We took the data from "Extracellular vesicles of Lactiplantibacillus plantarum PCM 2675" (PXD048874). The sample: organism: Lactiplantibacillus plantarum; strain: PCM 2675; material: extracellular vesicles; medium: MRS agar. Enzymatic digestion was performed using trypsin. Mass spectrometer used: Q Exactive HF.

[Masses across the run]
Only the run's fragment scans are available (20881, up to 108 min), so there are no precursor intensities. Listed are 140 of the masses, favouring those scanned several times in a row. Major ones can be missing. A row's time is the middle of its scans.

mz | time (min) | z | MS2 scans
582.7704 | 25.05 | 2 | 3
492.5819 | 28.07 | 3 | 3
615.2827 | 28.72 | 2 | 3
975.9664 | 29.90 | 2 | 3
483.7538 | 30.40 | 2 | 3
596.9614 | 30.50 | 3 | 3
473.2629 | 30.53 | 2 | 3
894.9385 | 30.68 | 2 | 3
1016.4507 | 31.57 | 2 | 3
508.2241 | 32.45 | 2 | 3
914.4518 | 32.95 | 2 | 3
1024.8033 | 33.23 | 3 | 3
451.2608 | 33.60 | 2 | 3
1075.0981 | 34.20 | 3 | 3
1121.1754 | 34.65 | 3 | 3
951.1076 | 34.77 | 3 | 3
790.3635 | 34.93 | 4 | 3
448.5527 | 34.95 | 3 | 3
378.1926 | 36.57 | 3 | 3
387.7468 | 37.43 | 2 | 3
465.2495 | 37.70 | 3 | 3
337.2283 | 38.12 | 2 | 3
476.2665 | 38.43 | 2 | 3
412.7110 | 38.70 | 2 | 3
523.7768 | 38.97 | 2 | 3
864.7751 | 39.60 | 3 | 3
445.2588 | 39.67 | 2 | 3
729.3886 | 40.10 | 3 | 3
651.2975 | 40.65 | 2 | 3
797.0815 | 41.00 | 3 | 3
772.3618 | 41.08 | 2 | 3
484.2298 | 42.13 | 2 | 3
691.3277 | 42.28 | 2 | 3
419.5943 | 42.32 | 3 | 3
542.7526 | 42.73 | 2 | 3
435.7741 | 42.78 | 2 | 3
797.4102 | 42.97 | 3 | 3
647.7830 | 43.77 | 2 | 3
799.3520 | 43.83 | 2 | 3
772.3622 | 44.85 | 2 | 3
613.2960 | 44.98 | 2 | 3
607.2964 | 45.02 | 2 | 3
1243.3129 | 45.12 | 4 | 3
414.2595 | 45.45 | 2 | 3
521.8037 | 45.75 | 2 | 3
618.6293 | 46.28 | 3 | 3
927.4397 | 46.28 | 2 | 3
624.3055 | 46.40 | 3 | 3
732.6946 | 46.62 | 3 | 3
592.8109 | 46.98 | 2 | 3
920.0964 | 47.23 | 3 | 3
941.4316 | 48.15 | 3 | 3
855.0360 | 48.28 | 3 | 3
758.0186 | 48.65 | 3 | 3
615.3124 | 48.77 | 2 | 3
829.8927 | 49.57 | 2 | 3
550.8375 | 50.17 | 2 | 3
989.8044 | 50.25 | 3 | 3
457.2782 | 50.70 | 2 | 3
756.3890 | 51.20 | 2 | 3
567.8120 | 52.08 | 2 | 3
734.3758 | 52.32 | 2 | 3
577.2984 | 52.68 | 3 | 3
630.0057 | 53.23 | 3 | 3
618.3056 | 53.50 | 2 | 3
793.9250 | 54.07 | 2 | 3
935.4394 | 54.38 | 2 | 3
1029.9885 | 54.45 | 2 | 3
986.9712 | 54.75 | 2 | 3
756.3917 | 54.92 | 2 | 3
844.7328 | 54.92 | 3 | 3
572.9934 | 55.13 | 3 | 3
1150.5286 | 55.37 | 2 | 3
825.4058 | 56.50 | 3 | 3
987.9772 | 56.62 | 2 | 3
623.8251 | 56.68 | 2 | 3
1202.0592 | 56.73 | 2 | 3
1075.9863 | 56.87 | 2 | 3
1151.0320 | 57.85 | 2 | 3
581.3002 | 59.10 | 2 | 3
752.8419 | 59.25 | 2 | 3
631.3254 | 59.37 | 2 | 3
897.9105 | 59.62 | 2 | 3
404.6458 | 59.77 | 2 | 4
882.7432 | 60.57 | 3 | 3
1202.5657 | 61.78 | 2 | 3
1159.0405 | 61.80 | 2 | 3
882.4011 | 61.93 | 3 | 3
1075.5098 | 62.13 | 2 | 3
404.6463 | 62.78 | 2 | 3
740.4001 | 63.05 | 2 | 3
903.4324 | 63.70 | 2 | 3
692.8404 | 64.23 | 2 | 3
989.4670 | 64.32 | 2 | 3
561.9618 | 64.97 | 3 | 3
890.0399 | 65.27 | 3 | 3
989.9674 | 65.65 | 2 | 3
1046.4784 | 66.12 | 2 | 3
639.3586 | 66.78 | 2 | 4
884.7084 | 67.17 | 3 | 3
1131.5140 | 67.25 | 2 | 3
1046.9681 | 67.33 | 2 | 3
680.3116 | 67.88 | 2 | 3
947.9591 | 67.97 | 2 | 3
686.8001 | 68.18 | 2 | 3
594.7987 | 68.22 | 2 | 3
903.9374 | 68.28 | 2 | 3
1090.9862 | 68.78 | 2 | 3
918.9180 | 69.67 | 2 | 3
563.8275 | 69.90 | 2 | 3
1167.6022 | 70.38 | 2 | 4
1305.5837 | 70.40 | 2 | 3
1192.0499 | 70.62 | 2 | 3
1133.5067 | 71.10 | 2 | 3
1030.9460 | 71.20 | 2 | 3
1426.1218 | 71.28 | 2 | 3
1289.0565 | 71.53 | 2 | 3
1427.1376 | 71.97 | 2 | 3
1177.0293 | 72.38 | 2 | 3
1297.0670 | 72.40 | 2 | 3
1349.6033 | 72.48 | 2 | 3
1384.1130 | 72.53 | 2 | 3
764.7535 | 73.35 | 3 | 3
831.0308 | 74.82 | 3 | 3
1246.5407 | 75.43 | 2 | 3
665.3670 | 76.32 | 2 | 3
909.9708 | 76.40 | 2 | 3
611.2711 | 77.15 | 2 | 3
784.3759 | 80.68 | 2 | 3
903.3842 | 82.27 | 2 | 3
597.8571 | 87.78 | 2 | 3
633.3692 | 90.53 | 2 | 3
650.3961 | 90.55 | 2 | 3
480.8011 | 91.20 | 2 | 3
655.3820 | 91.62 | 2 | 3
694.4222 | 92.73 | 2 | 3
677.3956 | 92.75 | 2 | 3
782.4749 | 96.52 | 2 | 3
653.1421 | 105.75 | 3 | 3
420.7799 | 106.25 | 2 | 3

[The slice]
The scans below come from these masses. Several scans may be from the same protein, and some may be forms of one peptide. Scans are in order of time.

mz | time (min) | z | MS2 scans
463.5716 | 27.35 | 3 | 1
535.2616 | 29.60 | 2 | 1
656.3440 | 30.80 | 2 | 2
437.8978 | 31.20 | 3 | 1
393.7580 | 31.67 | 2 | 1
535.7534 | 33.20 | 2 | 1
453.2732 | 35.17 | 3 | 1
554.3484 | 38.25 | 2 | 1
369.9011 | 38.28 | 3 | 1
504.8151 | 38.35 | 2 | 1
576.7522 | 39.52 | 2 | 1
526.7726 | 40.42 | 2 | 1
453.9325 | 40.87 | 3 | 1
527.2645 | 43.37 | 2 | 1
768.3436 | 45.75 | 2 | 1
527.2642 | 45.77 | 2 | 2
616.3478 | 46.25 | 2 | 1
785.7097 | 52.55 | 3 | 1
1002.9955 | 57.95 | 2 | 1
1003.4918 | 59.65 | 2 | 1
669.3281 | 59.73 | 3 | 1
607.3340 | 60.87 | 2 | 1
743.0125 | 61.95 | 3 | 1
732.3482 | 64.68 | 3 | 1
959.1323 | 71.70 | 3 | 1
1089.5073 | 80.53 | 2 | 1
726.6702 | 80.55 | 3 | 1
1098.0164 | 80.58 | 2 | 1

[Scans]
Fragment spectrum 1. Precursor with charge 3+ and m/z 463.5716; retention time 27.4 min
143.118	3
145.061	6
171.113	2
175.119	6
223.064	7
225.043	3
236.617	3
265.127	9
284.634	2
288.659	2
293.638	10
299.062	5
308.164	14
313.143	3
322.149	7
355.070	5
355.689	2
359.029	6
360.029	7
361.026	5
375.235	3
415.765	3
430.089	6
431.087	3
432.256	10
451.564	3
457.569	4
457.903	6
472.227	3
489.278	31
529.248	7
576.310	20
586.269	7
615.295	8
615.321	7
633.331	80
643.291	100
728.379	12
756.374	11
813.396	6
Peak labels: no assignments
Best candidate: unknown

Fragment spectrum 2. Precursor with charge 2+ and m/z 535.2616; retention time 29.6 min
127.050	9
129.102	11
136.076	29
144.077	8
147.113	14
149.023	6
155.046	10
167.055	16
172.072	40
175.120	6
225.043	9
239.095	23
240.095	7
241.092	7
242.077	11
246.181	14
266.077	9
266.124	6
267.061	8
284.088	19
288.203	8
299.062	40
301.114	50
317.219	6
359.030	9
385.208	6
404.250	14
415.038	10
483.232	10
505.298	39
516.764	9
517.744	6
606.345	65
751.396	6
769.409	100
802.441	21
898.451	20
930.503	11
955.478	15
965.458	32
Peak labels: y1 +K at 147.113 | y2 +V at 246.181 | y3 +A at 317.219 | y4 +S at 404.250 | y5 +T at 505.298 | y6 +T at 606.345 | y7 +Y at 769.409 | y7²⁺ at 385.208 | y8 +E at 898.451 | y9 +G at 955.478 | b2 +NG at 172.072 | b3 +E at 301.114 | y1-H2O at 129.102 | y7-H2O at 751.396 | b2-NH3 at 155.046 | b3-NH3 at 284.088 | a2 at 144.077 | imm. Y at 136.076
Best candidate: NGEYTTSAVK
Certainty: confident, 99%

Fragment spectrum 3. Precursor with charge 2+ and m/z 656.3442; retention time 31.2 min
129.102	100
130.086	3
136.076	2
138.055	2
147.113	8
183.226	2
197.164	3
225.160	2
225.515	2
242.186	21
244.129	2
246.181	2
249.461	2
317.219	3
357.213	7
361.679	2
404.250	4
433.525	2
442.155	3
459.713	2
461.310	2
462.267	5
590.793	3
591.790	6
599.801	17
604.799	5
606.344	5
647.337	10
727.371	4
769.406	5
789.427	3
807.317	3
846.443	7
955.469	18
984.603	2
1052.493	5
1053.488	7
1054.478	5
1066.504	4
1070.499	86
Against scan 2, the neutral mass is about 242.17 Da heavier. Shared peaks include scan 2's y1, y2, y3, y4, y6, y7 and y9.
Peak labels: y1 +K at 147.113 | y2 +V at 246.181 | y3 +A at 317.219 | y4 +S at 404.250 | y6 +TT at 606.344 | y7 +Y at 769.406 | y9 +GE at 955.469 | y10 +N[+0.9840] at 1070.499 | y11²⁺ +K at 599.801 | b2 +LK at 242.186 | b3 +N[+0.9840] at 357.213 | b10 at 1066.504 | y1-H2O at 129.102 | y1-NH3 at 130.086 | y10-H2O at 1052.493 | y11-H2O²⁺ at 590.793 | b2-NH3 at 225.160 | precursor-H2O²⁺ at 647.337 | internal-KN[+0.9840] at 244.129 | imm. Y at 136.076
Best candidate: LKN[+0.9840]GEYTTSAVK
Certainty: confident, 99%

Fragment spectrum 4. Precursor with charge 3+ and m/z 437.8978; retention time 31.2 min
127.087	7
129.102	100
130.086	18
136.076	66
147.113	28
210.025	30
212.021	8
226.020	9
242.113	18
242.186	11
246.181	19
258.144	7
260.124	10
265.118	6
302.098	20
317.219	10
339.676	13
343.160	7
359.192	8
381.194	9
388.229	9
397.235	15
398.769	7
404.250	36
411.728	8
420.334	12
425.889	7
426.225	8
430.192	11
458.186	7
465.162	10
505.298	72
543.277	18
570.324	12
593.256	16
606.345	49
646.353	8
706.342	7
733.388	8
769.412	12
Same neutral mass as scan 3, in a different charge state and at about the same time. Shared peaks include scan 3's b2, y1, y2, y3, y4, y6 and y7.
Peak labels: y1 +K at 147.113 | y2 +V at 246.181 | y3 +A at 317.219 | y4 +S at 404.250 | y5 +T at 505.298 | y6 +T at 606.345 | y7 +Y at 769.412 | b2 +LK at 242.186 | b5 +N[+0.9840]GE at 543.277 | b6 +Y at 706.342 | y1-H2O at 129.102 | y1-NH3 at 130.086 | internal-TSA-H2O at 242.113 | internal-SAV at 258.144 | internal-TSA at 260.124 | internal-YT at 265.118 | internal-N[+0.9840]GE at 302.098 | internal-TSAV at 359.192 | internal-KN[+0.9840]GE at 430.192 | internal-N[+0.9840]GEY at 465.162 | imm. Y at 136.076
Best candidate: LKN[+0.9840]GEYTTSAVK
Certainty: fairly confident, 95%

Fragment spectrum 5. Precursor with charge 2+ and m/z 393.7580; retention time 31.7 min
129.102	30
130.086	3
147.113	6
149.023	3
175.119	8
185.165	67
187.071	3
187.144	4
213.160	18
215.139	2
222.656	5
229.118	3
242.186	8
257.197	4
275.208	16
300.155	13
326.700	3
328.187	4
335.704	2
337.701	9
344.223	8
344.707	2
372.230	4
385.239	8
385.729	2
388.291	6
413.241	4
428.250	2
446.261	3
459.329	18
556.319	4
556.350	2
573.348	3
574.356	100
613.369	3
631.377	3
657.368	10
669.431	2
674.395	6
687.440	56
Peak labels: y1 +K at 147.113 | y2 +K at 275.208 | y3 +L at 388.291 | y4 +A at 459.329 | y5 +D at 574.356 | y6 +L at 687.440 | y6²⁺ at 344.223 | b2 +VL at 213.160 | b3 +D at 328.187 | y1-H2O at 129.102 | y1-NH3 at 130.086 | y2-H2O at 257.197 | y5-H2O at 556.350 | y6-H2O at 669.431 | a2 at 185.165 | internal-DA at 187.071 | internal-LD at 229.118 | internal-LK at 242.186 | internal-LDA at 300.155 | internal-LDAL at 413.241 | internal-DALK at 428.250
Best candidate: VLDALKK
Certainty: confident, 99%

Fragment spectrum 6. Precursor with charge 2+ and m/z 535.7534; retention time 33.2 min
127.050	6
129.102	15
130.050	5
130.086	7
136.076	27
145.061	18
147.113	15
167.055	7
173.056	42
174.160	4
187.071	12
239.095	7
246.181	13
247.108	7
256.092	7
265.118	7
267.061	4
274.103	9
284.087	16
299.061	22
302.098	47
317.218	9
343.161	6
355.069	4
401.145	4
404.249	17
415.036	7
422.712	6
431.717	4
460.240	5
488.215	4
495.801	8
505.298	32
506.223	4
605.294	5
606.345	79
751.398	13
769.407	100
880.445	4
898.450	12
Against scan 2, the neutral mass is about 0.98 Da heavier. Recurring here: scan 2's y1, y2, y3, y4, y5, y6, y7 and y8. Shifted by that mass: that scan's b2 to 173.056, b3 to 302.098.
Peak labels: y1 +K at 147.113 | y2 +V at 246.181 | y3 +A at 317.218 | y4 +S at 404.249 | y5 +T at 505.298 | y6 +T at 606.345 | y7 +Y at 769.407 | y8 +E at 898.450 | b2 +N[+0.9840]G at 173.056 | b3 +E at 302.098 | y1-H2O at 129.102 | y1-NH3 at 130.086 | y7-H2O at 751.398 | y8-H2O at 880.445 | b3-H2O at 284.087 | a2 at 145.061 | a3 at 274.103 | internal-GE at 187.071 | internal-YT-H2O at 247.108 | internal-YT at 265.118 | imm. Y at 136.076
Best candidate: N[+0.9840]GEYTTSAVK
Certainty: confident, 98%

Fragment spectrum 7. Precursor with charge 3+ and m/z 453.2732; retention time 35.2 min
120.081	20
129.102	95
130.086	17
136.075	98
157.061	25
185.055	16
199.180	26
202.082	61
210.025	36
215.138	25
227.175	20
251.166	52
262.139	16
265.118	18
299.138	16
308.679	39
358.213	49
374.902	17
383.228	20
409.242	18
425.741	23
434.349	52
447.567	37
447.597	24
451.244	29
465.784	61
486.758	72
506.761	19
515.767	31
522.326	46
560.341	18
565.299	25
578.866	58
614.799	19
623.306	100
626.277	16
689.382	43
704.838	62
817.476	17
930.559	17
Peak labels: y2 +DK at 262.139 | y5 +AVK at 560.341 | y6 +E at 689.382 | y7 +K at 817.476 | y7²⁺ at 409.242 | y8 +L at 930.559 | y8²⁺ at 465.784 | y9²⁺ +L at 522.326 | y10²⁺ +L at 578.866 | b2 +SN at 202.082 | y1-H2O at 129.102 | y1-NH3 at 130.086 | b2-NH3 at 185.055 | precursor-NH3³⁺ at 447.597
Best candidate: SNLLLKEAVKDK
Certainty: confident, 99%

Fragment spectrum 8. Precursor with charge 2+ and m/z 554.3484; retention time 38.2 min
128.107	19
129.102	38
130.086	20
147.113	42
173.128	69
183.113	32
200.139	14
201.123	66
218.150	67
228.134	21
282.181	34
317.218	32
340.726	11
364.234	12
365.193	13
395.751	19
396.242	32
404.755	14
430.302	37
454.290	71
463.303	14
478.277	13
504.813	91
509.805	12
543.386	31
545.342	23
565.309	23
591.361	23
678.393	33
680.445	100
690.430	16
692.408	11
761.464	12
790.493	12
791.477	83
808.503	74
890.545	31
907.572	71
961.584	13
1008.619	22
Peak labels: y1 +K at 147.113 | y2 +A at 218.150 | y3 +V at 317.218 | y4 +L at 430.302 | y5 +I at 543.386 | y6 +H at 680.445 | y6²⁺ at 340.726 | y7 +Q at 808.503 | y7²⁺ at 404.755 | y8 +V at 907.572 | y8²⁺ at 454.290 | y9 +T at 1008.619 | y9²⁺ at 504.813 | b2 +VT at 201.123 | b5 +VQH at 565.309 | b6 +I at 678.393 | b7 +L at 791.477 | b7²⁺ at 396.242 | b8 +V at 890.545 | b9 +A at 961.584 | y1-H2O at 129.102 | y1-NH3 at 130.086 | y2-H2O at 200.139 | b2-H2O at 183.113 | b3-H2O at 282.181 | a2 at 173.128 | precursor-H2O²⁺ at 545.342 | internal-VQ at 228.134 | internal-HIL at 364.234 | internal-VQH at 365.193 | internal-HILV at 463.303 | internal-VQHI at 478.277
Best candidate: VTVQHILVAK
Certainty: confident, 99%

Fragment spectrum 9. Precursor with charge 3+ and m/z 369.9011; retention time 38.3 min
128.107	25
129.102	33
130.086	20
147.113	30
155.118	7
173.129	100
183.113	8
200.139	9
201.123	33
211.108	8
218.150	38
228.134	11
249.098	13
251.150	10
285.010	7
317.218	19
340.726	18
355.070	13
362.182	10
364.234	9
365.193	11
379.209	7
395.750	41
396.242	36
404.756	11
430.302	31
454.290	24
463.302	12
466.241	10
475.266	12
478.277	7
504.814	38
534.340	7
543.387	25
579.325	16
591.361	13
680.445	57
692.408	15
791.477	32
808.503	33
The same neutral mass as scan 8, in a different charge state and at about the same time. Shared peaks include scan 8's y4, y5, y6, y6²⁺, y7, y7²⁺, y8²⁺ and y9²⁺.
Peak labels: y1 +K at 147.113 | y2 +A at 218.150 | y3 +V at 317.218 | y4 +L at 430.302 | y5 +I at 543.387 | y6 +H at 680.445 | y6²⁺ at 340.726 | y7 +Q at 808.503 | y7²⁺ at 404.756 | y8²⁺ +V at 454.290 | y9²⁺ +T at 504.814 | b2 +VT at 201.123 | b7 at 791.477 | b7²⁺ at 396.242 | y1-H2O at 129.102 | y1-NH3 at 130.086 | y2-H2O at 200.139 | b2-H2O at 183.113 | a2 at 173.129 | internal-VQ at 228.134 | internal-HI at 251.150 | internal-HIL at 364.234 | internal-VQH at 365.193 | internal-QHI at 379.209 | internal-HILV at 463.302 | internal-TVQH at 466.241 | internal-VQHI at 478.277
Best candidate: VTVQHILVAK
Certainty: confident, 99%

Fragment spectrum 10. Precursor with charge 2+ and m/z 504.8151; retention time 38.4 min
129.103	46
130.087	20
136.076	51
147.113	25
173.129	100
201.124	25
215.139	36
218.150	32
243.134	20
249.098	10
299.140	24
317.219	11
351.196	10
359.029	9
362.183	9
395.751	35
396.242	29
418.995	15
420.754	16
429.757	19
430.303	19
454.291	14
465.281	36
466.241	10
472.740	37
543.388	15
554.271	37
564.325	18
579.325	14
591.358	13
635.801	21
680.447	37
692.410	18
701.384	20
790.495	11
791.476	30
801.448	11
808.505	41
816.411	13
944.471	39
Compared with scan 9, the neutral mass is about 99.07 Da lighter. The peaks in common include scan 9's y1, y2, y3, y4, y5, y6, y7 and y8²⁺. Shifted by that mass: that scan's b7 to 692.410 (b6 here).
Peak labels: y1 +K at 147.113 | y2 +A at 218.150 | y3 +V at 317.219 | y4 +L at 430.303 | y5 +I at 543.388 | y6 +H at 680.447 | y7 +Q at 808.505 | y8²⁺ +V at 454.291 | b2 +TV at 201.124 | b4 +QH at 466.241 | b5 +I at 579.325 | b6 +L at 692.410 | b7 +V at 791.476 | b7²⁺ at 396.242 | y1-H2O at 129.103 | y1-NH3 at 130.087 | a2 at 173.129
Best candidate: TVQHILVAK
Certainty: confident, 99%

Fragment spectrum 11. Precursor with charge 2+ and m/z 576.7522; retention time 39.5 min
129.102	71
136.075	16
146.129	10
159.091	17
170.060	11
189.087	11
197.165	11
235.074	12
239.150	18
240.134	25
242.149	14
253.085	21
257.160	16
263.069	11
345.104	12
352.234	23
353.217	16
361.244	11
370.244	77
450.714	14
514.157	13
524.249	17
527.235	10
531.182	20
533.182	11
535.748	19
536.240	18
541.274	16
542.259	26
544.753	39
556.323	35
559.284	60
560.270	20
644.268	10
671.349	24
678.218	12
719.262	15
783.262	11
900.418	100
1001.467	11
Peak labels: y2 +M[+15.9949]S at 253.085 | y6 at 783.262 | b2 +KQ at 257.160 | b3 +I at 370.244 | b4 +W at 556.323 | b5 +D at 671.349 | b7 +ND at 900.418 | b7²⁺ at 450.714 | y2-CH4SO at 189.087 | y2-H2O at 235.074 | y5-CH4SO at 533.182 | y6-CH4SO at 719.262 | b2-H2O at 239.150 | b2-NH3 at 240.134 | b3-H2O at 352.234 | b3-NH3 at 353.217 | precursor-CH4SO²⁺ at 544.753 | internal-QI at 242.149 | internal-DM[+15.9949] at 263.069 | internal-DND at 345.104 | internal-WDND at 531.182 | imm. W at 159.091
Best candidate: KQIWDNDM[+15.9949]S
Certainty: confident, 99%

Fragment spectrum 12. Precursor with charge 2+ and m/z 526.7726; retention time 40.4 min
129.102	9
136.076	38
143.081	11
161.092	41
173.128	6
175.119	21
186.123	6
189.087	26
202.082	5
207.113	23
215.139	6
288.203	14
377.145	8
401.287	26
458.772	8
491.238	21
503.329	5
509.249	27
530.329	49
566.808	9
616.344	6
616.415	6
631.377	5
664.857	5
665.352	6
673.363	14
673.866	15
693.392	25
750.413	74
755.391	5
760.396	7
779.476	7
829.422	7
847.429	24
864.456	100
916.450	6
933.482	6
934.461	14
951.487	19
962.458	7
Peak labels: y1 +R at 175.119 | y2 +I at 288.203 | y3 +I at 401.287 | y4 +E at 530.329 | y5 +Y at 693.392 | y6 +G at 750.413 | y7 +N at 864.456 | y8 +S at 951.487 | b2 +TS at 189.087 | y7-NH3 at 847.429 | y8-H2O at 933.482 | y8-NH3 at 934.461 | a2 at 161.092 | internal-SN at 202.082 | imm. Y at 136.076
Best candidate: TSNGYEIIR
Certainty: confident, 99%

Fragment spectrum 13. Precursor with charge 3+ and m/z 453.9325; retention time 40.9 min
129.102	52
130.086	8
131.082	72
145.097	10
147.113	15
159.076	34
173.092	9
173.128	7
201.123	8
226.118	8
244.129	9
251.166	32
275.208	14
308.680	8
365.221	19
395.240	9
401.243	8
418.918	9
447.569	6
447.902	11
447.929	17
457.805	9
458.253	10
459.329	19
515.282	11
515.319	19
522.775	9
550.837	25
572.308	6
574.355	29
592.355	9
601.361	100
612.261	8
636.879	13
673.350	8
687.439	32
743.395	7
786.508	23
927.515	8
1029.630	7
Relative to scan 5, this peptide measures about 573.27 Da heavier. The peaks in common include that scan's y1, y2, y4, y5 and y6.
Peak labels: y1 +K at 147.113 | y2 +K at 275.208 | y4 +AL at 459.329 | y5 +D at 574.355 | y6 +L at 687.439 | y7 +V at 786.508 | y8²⁺ +K at 457.805 | y9 +D at 1029.630 | y9²⁺ at 515.319 | y10²⁺ +A at 550.837 | y11²⁺ +T at 601.361 | y11³⁺ at 401.243 | y12²⁺ +A at 636.879 | b2 +SA at 159.076 | b7 at 673.350 | y1-H2O at 129.102 | y1-NH3 at 130.086 | y11-H2O²⁺ at 592.355 | a2 at 131.082 | precursor-H2O³⁺ at 447.929 | internal-AT-CO at 145.097 | internal-AT at 173.092 | internal-DK at 244.129
Best candidate: SATADKVLDALKK
Certainty: confident, 99%

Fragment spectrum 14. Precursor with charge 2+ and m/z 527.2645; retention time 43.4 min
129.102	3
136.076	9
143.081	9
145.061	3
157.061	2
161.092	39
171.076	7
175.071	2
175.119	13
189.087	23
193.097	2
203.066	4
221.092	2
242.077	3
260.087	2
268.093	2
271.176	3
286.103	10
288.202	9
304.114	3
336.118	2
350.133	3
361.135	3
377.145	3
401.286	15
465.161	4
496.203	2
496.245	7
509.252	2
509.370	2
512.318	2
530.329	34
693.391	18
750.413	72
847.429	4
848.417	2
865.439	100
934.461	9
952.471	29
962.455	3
Against scan 12, the neutral mass is about 0.98 Da heavier. The peaks in common include scan 12's b2, y1, y2, y3, y4, y5 and y6. Moved by the same mass: scan 12's y7 to 865.439, y8 to 952.471.
Peak labels: y1 +R at 175.119 | y2 +I at 288.202 | y3 +I at 401.286 | y4 +E at 530.329 | y5 +Y at 693.391 | y6 +G at 750.413 | y7 +N[+0.9840] at 865.439 | y8 +S at 952.471 | b2 +TS at 189.087 | b3 +N[+0.9840] at 304.114 | b4 +G at 361.135 | y2-NH3 at 271.176 | y4-H2O at 512.318 | y7-H2O at 847.429 | y7-NH3 at 848.417 | y8-H2O at 934.461 | b2-H2O at 171.076 | b3-H2O at 286.103 | a2 at 161.092 | internal-SN[+0.9840]-CO at 175.071 | internal-GY-CO at 193.097 | internal-SN[+0.9840] at 203.066 | internal-GY at 221.092 | internal-SN[+0.9840]G-H2O at 242.077 | internal-SN[+0.9840]G at 260.087 | internal-N[+0.9840]GY at 336.118 | internal-GYE at 350.133 | internal-N[+0.9840]GYE at 465.161 | imm. Y at 136.076
Best candidate: TSN[+0.9840]GYEIIR
Certainty: confident, 99%

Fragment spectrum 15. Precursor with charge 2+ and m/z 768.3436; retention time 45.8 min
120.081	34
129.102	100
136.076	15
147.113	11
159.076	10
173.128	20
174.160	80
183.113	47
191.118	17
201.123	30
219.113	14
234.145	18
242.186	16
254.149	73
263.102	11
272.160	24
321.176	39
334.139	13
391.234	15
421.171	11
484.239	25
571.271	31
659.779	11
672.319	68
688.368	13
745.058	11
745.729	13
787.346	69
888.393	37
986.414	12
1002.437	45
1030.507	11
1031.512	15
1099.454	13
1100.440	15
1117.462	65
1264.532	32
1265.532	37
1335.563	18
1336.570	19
Peak labels: y1 +K at 147.113 | y2 +S at 234.145 | y3 +S at 321.176 | y4 +Y at 484.239 | y5 +S at 571.271 | y6 +T at 672.319 | y7 +N[+0.9840] at 787.346 | y8 +T at 888.393 | y9 +N at 1002.437 | y10 +D at 1117.462 | y11 +F at 1264.532 | y12 +A at 1335.563 | b2 +LS at 201.123 | b3 +A at 272.160 | y1-H2O at 129.102 | y10-H2O at 1099.454 | y10-NH3 at 1100.440 | y12-NH3²⁺ at 659.779 | b2-H2O at 183.113 | b3-H2O at 254.149 | a2 at 173.128 | internal-SA at 159.076 | internal-AF-CO at 191.118 | internal-AF at 219.113 | internal-FD at 263.102 | internal-AFD at 334.139 | internal-SAFD at 421.171 | imm. F at 120.081 | imm. Y at 136.076 | y11 13C at 1265.532 | y12 13C at 1336.570
Best candidate: LSAFDNTN[+0.9840]TSYSSK
Certainty: confident, 99%

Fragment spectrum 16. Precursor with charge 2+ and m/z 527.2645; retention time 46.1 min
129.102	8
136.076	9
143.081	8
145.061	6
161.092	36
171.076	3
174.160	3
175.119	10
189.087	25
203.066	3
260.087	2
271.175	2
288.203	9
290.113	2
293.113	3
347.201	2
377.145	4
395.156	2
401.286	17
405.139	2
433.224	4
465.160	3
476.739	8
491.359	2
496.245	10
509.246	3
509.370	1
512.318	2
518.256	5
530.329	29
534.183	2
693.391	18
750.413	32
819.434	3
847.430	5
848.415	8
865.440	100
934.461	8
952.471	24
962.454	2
Same precursor as scan 14, but 3 min later. The peaks in common include scan 14's y1, y2, y3, y4, y5, y6, y7 and y8.
Peak labels: y1 +R at 175.119 | y2 +I at 288.203 | y3 +I at 401.286 | y4 +E at 530.329 | y5 +Y at 693.391 | y5²⁺ at 347.201 | y6 +G at 750.413 | y7 +N[+0.9840] at 865.440 | y7²⁺ at 433.224 | y8 +S at 952.471 | y8²⁺ at 476.739 | b2 +TS at 189.087 | y2-NH3 at 271.175 | y4-H2O at 512.318 | y7-H2O at 847.430 | y7-NH3 at 848.415 | y8-H2O at 934.461 | b2-H2O at 171.076 | a2 at 161.092 | precursor-H2O²⁺ at 518.256 | internal-SN[+0.9840] at 203.066 | internal-SN[+0.9840]G at 260.087 | internal-YE at 293.113 | internal-N[+0.9840]GYE at 465.160 | imm. Y at 136.076
Best candidate: TSN[+0.9840]GYEIIR
Certainty: confident, 99%

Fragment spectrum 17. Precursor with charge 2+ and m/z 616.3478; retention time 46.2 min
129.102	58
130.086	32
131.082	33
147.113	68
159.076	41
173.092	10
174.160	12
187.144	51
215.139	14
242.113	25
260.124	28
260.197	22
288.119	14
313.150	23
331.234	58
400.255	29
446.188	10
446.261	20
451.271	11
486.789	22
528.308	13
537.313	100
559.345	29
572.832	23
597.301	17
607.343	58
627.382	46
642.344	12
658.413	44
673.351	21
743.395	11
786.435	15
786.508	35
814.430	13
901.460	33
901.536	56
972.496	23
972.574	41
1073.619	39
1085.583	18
Relative to scan 13, the neutral mass is about 128.09 Da lighter. Shared peaks include that scan's b2, b7 and y1. Moved by the same mass: scan 13's y4 to 331.234 (y3 here), y5 to 446.261 (y4 here), y6 to 559.345 (y5 here), y7 to 658.413 (y6 here), y9 to 901.536 (y8 here).
Peak labels: y1 +K at 147.113 | y2 +L at 260.197 | y3 +A at 331.234 | y4 +D at 446.261 | y5 +L at 559.345 | y6 +V at 658.413 | y7 +K at 786.508 | y8 +D at 901.536 | y8²⁺ at 451.271 | y9 +A at 972.574 | y9²⁺ at 486.789 | y10 +T at 1073.619 | y10²⁺ at 537.313 | y11²⁺ +A at 572.832 | b2 +SA at 159.076 | b3 +T at 260.124 | b5 +AD at 446.188 | b7 +KV at 673.351 | b8 +L at 786.435 | b9 +D at 901.460 | b10 +A at 972.496 | b11 +L at 1085.583 | y1-H2O at 129.102 | y1-NH3 at 130.086 | y10-H2O²⁺ at 528.308 | b3-H2O at 242.113 | b4-H2O at 313.150 | a2 at 131.082 | precursor-H2O²⁺ at 607.343 | internal-AT at 173.092 | internal-TAD at 288.119
Best candidate: SATADKVLDALK
Certainty: confident, 99%

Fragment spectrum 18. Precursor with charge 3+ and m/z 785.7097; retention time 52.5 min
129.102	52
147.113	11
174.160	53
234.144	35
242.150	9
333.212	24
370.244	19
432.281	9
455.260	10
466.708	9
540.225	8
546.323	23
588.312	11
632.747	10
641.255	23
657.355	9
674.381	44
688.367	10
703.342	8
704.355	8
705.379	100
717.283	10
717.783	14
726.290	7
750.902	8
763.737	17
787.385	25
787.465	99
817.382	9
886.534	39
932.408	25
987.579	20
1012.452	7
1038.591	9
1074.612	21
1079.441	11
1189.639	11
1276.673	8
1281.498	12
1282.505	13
Peak labels: y1 +K at 147.113 | y2 +S at 234.144 | y3 +V at 333.212 | y4 +V at 432.281 | y5 +N at 546.323 | y6 +Q at 674.381 | y7 +L at 787.465 | y8 +V at 886.534 | y9 +T at 987.579 | y10 +S at 1074.612 | y11 +D at 1189.639 | y12 +S at 1276.673 | b3 +KQI at 370.244 | b4 +W[+31.9898] at 588.312 | b5 +D at 703.342 | b6 +N at 817.382 | b7 +D at 932.408 | b7²⁺ at 466.708 | b8 +M[+15.9949] at 1079.441 | b8²⁺ at 540.225 | b10 +SD at 1281.498 | b10²⁺ at 641.255 | y1-H2O at 129.102 | y6-NH3 at 657.355 | b10-NH3²⁺ at 632.747 | b12-H2O²⁺ at 726.290 | internal-QI at 242.150 | internal-VLQN at 455.260 | b10 13C at 1282.505
Best candidate: KQIW[+31.9898]DNDM[+15.9949]SDSTVLQNVVSK
Certainty: fairly confident, 90%

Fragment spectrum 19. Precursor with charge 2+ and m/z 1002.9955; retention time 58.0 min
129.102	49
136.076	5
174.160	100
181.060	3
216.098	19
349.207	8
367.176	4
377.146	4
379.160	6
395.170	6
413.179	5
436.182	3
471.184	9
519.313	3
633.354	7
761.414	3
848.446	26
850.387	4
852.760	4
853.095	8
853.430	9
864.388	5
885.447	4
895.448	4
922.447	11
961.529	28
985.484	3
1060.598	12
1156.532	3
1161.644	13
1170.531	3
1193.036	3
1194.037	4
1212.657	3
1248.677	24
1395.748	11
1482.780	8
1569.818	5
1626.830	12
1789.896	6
Peak labels: y3 +TTK at 349.207 | y5 +GL at 519.313 | y6 +N at 633.354 | y7 +Q at 761.414 | y8 +S at 848.446 | y9 +L at 961.529 | y10 +V at 1060.598 | y11 +T at 1161.644 | y12 +S at 1248.677 | y13 +F at 1395.748 | y14 +S at 1482.780 | y15 +S at 1569.818 | y16 +G at 1626.830 | y17 +Y at 1789.896 | y17²⁺ at 895.448 | b2 +SQ at 216.098 | b3 +Y at 379.160 | b4 +G at 436.182 | y1-H2O at 129.102 | imm. Y at 136.076
Best candidate: SQYGSSFSTVLSQNGLTTK
Certainty: confident, 99%

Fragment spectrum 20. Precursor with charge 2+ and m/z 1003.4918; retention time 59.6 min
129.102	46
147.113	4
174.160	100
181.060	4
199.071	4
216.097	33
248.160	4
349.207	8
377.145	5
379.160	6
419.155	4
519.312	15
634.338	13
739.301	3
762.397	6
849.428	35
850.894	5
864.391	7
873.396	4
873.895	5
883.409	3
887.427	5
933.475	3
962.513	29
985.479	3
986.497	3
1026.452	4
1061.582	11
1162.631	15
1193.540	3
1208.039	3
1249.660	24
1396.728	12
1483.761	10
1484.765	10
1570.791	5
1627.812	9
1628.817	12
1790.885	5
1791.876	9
Relative to scan 19, the neutral mass is about 0.99 Da heavier. Shared peaks include that scan's b2, b3, y3 and y5. Moved by the same mass: that scan's y6 to 634.338, y7 to 762.397, y8 to 849.428, y9 to 962.513, y10 to 1061.582.
Peak labels: y1 +K at 147.113 | y2 +T at 248.160 | y3 +T at 349.207 | y5 +GL at 519.312 | y6 +N[+0.9840] at 634.338 | y7 +Q at 762.397 | y8 +S at 849.428 | y9 +L at 962.513 | y10 +V at 1061.582 | y11 +T at 1162.631 | y12 +S at 1249.660 | y13 +F at 1396.728 | y14 +S at 1483.761 | y15 +S at 1570.791 | y16 +G at 1627.812 | y17 +Y at 1790.885 | b2 +SQ at 216.097 | b3 +Y at 379.160 | y1-H2O at 129.102 | y17-NH3²⁺ at 887.427 | b2-NH3 at 199.071 | b4-NH3 at 419.155 | b7-H2O at 739.301 | b10-H2O at 1026.452 | y14 13C at 1484.765 | y16 13C at 1628.817 | y17 13C at 1791.876
Best candidate: SQYGSSFSTVLSQN[+0.9840]GLTTK
Certainty: confident, 99%

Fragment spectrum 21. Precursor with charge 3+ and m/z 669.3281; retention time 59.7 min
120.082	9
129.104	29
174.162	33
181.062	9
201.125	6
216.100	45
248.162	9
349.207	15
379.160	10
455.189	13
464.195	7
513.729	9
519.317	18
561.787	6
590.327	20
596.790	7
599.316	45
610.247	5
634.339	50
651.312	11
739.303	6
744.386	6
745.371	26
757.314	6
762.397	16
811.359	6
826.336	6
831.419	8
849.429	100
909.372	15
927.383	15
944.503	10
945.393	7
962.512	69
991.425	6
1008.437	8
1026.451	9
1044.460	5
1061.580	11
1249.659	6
The same neutral mass as scan 20, in a different charge state and at about the same time. The peaks in common include scan 20's y3, y5, y6, y7, y8, y9, y10 and y12.
Peak labels: y2 +TK at 248.162 | y3 +T at 349.207 | y5 +GL at 519.317 | y6 +N[+0.9840] at 634.339 | y7 +Q at 762.397 | y8 +S at 849.429 | y9 +L at 962.512 | y10 +V at 1061.580 | y12 +ST at 1249.659 | b2 +SQ at 216.100 | b3 +Y at 379.160 | b6 +GSS at 610.247 | b7 +F at 757.314 | b9 +ST at 945.393 | b10 +V at 1044.460 | y1-H2O at 129.104 | y7-H2O at 744.386 | y7-NH3 at 745.371 | y8-H2O at 831.419 | y9-H2O at 944.503 | b7-H2O at 739.303 | b8-H2O at 826.336 | b9-H2O at 927.383 | b10-H2O at 1026.451 | internal-TV at 201.125 | imm. F at 120.082
Best candidate: SQYGSSFSTVLSQN[+0.9840]GLTTK
Certainty: confident, 99%

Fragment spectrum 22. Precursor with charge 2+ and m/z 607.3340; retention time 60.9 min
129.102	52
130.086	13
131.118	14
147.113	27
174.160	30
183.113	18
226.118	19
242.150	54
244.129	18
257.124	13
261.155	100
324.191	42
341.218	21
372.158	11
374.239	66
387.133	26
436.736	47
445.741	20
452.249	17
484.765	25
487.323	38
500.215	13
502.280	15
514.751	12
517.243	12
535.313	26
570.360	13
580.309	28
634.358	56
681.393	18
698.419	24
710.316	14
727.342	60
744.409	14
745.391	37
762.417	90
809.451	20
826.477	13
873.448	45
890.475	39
Peak labels: y1 +K at 147.113 | y2 +N at 261.155 | y3 +L at 374.239 | y4 +I at 487.323 | y5 +M[+15.9949] at 634.358 | y6 +Q at 762.417 | y7 +Q at 890.475 | y7²⁺ at 445.741 | y8²⁺ +L at 502.280 | b3 +[-17.0265]-QVL at 324.191 | b4 +Q at 452.249 | b5 +Q at 580.309 | b6 +M[+15.9949] at 727.342 | y1-H2O at 129.102 | y1-NH3 at 130.086 | y2-NH3 at 244.129 | y5-CH4SO at 570.360 | y6-CH4SO at 698.419 | y6-NH3 at 745.391 | y7-CH4SO at 826.477 | y7-NH3 at 873.448 | b6-NH3 at 710.316 | a2 at 183.113 | internal-LQ at 242.150 | internal-QQ at 257.124 | internal-VLQ at 341.218 | internal-LQQM[+15.9949] at 517.243
Best candidate: [-17.0265]-QVLQQM[+15.9949]ILNK
Certainty: confident, 99%

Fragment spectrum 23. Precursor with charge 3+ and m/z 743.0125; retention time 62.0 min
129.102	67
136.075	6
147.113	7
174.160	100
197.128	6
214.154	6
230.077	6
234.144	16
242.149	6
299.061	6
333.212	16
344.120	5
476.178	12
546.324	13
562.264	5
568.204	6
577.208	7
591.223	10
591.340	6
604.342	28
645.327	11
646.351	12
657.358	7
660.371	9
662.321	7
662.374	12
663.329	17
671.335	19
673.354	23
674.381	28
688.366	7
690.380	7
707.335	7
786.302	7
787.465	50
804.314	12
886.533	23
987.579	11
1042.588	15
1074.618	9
Relative to scan 18, the neutral mass is about 128.09 Da lighter. Recurring here: scan 18's y2, y3, y5, y6, y7, y8, y9 and y10. Shifted by that mass: scan 18's b3 to 242.149 (b2 here), b7 to 804.314 (b6 here).
Peak labels: y1 +K at 147.113 | y2 +S at 234.144 | y3 +V at 333.212 | y5 +NV at 546.324 | y6 +Q at 674.381 | y7 +L at 787.465 | y8 +V at 886.533 | y9 +T at 987.579 | y10 +S at 1074.618 | b2 +QI at 242.149 | b6 at 804.314 | y1-H2O at 129.102 | y6-NH3 at 657.358 | b6-H2O at 786.302 | a2 at 214.154
Best candidate: QIW[+31.9898]DNDM[+15.9949]SDSTVLQNVVSK
Certainty: fairly confident, 85%

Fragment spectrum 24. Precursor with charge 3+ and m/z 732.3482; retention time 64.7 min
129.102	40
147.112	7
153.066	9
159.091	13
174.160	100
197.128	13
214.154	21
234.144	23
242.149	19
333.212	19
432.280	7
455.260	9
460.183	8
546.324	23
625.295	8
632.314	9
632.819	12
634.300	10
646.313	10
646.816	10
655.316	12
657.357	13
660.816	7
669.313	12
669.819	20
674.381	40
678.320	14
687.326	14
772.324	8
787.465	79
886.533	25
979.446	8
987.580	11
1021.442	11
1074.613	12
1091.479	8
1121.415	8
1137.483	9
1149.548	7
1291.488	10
Relative to scan 23, the neutral mass is about 31.99 Da lighter. Shared peaks include scan 23's y2, y3, y5, y6, y7, y8, y9 and y10. Shifted by that mass: scan 23's b6 to 772.324.
Peak labels: y1 +K at 147.112 | y2 +S at 234.144 | y3 +V at 333.212 | y4 +V at 432.280 | y5 +N at 546.324 | y6 +Q at 674.381 | y7 +L at 787.465 | y8 +V at 886.533 | y9 +T at 987.580 | y10 +S at 1074.613 | b2 +QI at 242.149 | b6 at 772.324 | b9 +M[+15.9949]SD at 1121.415 | y1-H2O at 129.102 | y6-NH3 at 657.357 | b11-H2O at 1291.488 | a2 at 214.154 | internal-VLQN at 455.260 | imm. W at 159.091
Best candidate: QIWDNDM[+15.9949]SDSTVLQNVVSK
Certainty: confident, 99%

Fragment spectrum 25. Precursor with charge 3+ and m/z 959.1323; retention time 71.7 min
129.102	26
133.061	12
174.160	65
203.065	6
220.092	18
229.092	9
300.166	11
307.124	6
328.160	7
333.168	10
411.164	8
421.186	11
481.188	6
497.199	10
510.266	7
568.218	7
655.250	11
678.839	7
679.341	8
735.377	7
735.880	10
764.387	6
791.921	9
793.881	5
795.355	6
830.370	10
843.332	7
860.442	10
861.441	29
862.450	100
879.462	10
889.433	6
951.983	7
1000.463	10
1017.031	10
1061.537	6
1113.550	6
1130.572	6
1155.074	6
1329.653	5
Peak labels: y1 +N at 133.061 | y2 +S at 220.092 | y3 +S at 307.124 | y5 +SS at 481.188 | y6 +S at 568.218 | y7 +S at 655.250 | y9 +ST at 843.332 | b3 +GGN at 229.092 | b4 +V at 328.160 | b10 at 1000.463 | b11 +L at 1113.550 | b13²⁺ +KD at 678.839 | b14²⁺ +I at 735.377 | b15²⁺ +L at 791.921 | b19²⁺ at 1017.031 | y2-NH3 at 203.065 | b6-H2O at 510.266 | a4 at 300.166 | b13²⁺ 13C at 679.341 | b14²⁺ 13C at 735.880
Best candidate: GGNVSIKDNDLKDILSSYLSTSSSSSSN
Certainty: confident, 99%

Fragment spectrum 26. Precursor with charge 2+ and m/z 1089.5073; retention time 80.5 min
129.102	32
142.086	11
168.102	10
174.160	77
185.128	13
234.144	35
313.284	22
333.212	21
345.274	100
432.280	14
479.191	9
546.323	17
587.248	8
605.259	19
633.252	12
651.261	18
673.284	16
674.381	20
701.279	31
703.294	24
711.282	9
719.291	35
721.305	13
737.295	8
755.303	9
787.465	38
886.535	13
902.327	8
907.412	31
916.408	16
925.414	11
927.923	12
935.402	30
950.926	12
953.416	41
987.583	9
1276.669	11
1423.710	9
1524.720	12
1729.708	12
Compared with scan 24, this peptide measures about 17.02 Da lighter. The peaks in common include scan 24's y2, y3, y4, y5, y6, y7, y8 and y9. Moved by the same mass: scan 24's b6 to 755.303.
Peak labels: y2 +SK at 234.144 | y3 +V at 333.212 | y4 +V at 432.280 | y5 +N at 546.323 | y6 +Q at 674.381 | y7 +L at 787.465 | y8 +V at 886.535 | y9 +T at 987.583 | y12 +SDS at 1276.669 | y13 +M[+15.9949] at 1423.710 | b6 at 755.303 | b7 +M[+15.9949] at 902.327 | y1-H2O at 129.102 | b6-H2O at 737.295 | b15-NH3 at 1729.708
Best candidate: [-17.0265]-QIWDNDM[+15.9949]SDSTVLQNVVSK
Certainty: confident, 99%

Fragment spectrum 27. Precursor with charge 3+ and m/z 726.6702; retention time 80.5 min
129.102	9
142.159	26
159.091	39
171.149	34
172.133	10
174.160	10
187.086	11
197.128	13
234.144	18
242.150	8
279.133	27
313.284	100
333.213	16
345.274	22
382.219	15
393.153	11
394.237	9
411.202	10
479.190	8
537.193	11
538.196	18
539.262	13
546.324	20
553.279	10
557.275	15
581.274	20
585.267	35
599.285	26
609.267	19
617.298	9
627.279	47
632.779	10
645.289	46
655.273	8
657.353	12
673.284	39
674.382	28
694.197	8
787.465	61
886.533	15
Same neutral mass as scan 26, in a different charge state and at about the same time. Shared peaks include scan 26's y2, y3, y5, y6, y7 and y8.
Peak labels: y2 +SK at 234.144 | y3 +V at 333.213 | y5 +NV at 546.324 | y6 +Q at 674.382 | y7 +L at 787.465 | y7²⁺ at 394.237 | y8 +V at 886.533 | b3 +[-17.0265]-QIW at 411.202 | y1-H2O at 129.102 | y6-NH3 at 657.353 | a2 at 197.128 | imm. W at 159.091
Best candidate: [-17.0265]-QIWDNDM[+15.9949]SDSTVLQNVVSK
Certainty: fairly confident, 90%

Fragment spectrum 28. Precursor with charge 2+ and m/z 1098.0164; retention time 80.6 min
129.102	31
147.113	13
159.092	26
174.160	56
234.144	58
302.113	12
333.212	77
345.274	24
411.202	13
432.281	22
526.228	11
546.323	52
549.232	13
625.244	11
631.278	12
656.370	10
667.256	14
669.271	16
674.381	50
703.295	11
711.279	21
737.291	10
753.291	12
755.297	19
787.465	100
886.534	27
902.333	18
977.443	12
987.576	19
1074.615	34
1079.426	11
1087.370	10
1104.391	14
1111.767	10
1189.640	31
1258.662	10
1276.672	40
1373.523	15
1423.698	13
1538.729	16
Same neutral mass as scan 24, in a different charge state, but 16 min later. Shared peaks include scan 24's y3, y4, y5, y6, y7, y8, y9 and y10.
Peak labels: y1 +K at 147.113 | y2 +S at 234.144 | y3 +V at 333.212 | y4 +V at 432.281 | y5 +N at 546.323 | y6 +Q at 674.381 | y7 +L at 787.465 | y8 +V at 886.534 | y9 +T at 987.576 | y10 +S at 1074.615 | y11 +D at 1189.640 | y12 +S at 1276.672 | y13 +M[+15.9949] at 1423.698 | y14 +D at 1538.729 | y17²⁺ +WDN at 977.443 | y1-H2O at 129.102 | y6-H2O at 656.370 | y12-H2O at 1258.662 | b3-NH3 at 411.202 | b4-NH3 at 526.228 | b6-NH3 at 755.297 | b7-NH3 at 902.333 | b9-NH3 at 1104.391 | internal-WD at 302.113 | imm. W at 159.092
Best candidate: QIWDNDM[+15.9949]SDSTVLQNVVSK
Certainty: confident, 99%

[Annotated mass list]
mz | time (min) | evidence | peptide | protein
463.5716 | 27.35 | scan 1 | unlabelled | -
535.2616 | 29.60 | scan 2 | NGEYTTSAVK | prsA1
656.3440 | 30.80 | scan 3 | LKN[+0.9840]GEYTTSAVK | prsA1
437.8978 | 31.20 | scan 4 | LKN[+0.9840]GEYTTSAVK | prsA1
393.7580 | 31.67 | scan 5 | VLDALKK | prsA1
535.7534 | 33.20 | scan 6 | N[+0.9840]GEYTTSAVK | prsA1
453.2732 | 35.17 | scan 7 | SNLLLKEAVKDK | prsA1
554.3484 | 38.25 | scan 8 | VTVQHILVAK | prsA1
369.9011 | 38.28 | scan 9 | VTVQHILVAK | prsA1
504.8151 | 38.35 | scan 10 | TVQHILVAK | prsA1
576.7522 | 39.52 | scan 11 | KQIWDNDM[+15.9949]S | prsA1
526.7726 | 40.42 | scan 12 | TSNGYEIIR | prsA1
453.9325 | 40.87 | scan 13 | SATADKVLDALKK | prsA1
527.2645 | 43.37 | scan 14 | TSN[+0.9840]GYEIIR | prsA1
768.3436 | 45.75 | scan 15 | LSAFDNTN[+0.9840]TSYSSK | prsA1
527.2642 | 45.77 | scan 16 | TSN[+0.9840]GYEIIR | prsA1
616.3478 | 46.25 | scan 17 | SATADKVLDALK | prsA1
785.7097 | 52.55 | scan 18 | KQIW[+31.9898]DNDM[+15.9949]SDSTVLQNVVSK | prsA1
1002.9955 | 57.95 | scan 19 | SQYGSSFSTVLSQNGLTTK | prsA1
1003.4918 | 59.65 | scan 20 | SQYGSSFSTVLSQN[+0.9840]GLTTK | prsA1
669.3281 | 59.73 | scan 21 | SQYGSSFSTVLSQN[+0.9840]GLTTK | prsA1
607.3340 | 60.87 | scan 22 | [-17.0265]-QVLQQM[+15.9949]ILNK | prsA1
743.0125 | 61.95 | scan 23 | QIW[+31.9898]DNDM[+15.9949]SDSTVLQNVVSK | prsA1
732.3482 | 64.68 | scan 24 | QIWDNDM[+15.9949]SDSTVLQNVVSK | prsA1
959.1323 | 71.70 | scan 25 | GGNVSIKDNDLKDILSSYLSTSSSSSSN | prsA1
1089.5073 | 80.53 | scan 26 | [-17.0265]-QIWDNDM[+15.9949]SDSTVLQNVVSK | prsA1
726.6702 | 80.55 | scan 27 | [-17.0265]-QIWDNDM[+15.9949]SDSTVLQNVVSK | prsA1
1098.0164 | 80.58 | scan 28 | QIWDNDM[+15.9949]SDSTVLQNVVSK | prsA1

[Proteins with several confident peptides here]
- Scans 2, 3, 4, 5, 6, 7, 8, 9, 10, 11, 12, 13, 14, 15, 16, 17, 18, 19, 20, 21, 22, 23, 24, 25, 26, 27 and 28: 16 peptides of Foldase protein PrsA 1 (prsA1, Q88X05, Lactiplantibacillus plantarum). These scans cover residues 50-59, 83-101, 109-120, 139-161, 188-201, 209-229, 248-267 and 271-298 of its 298 residues.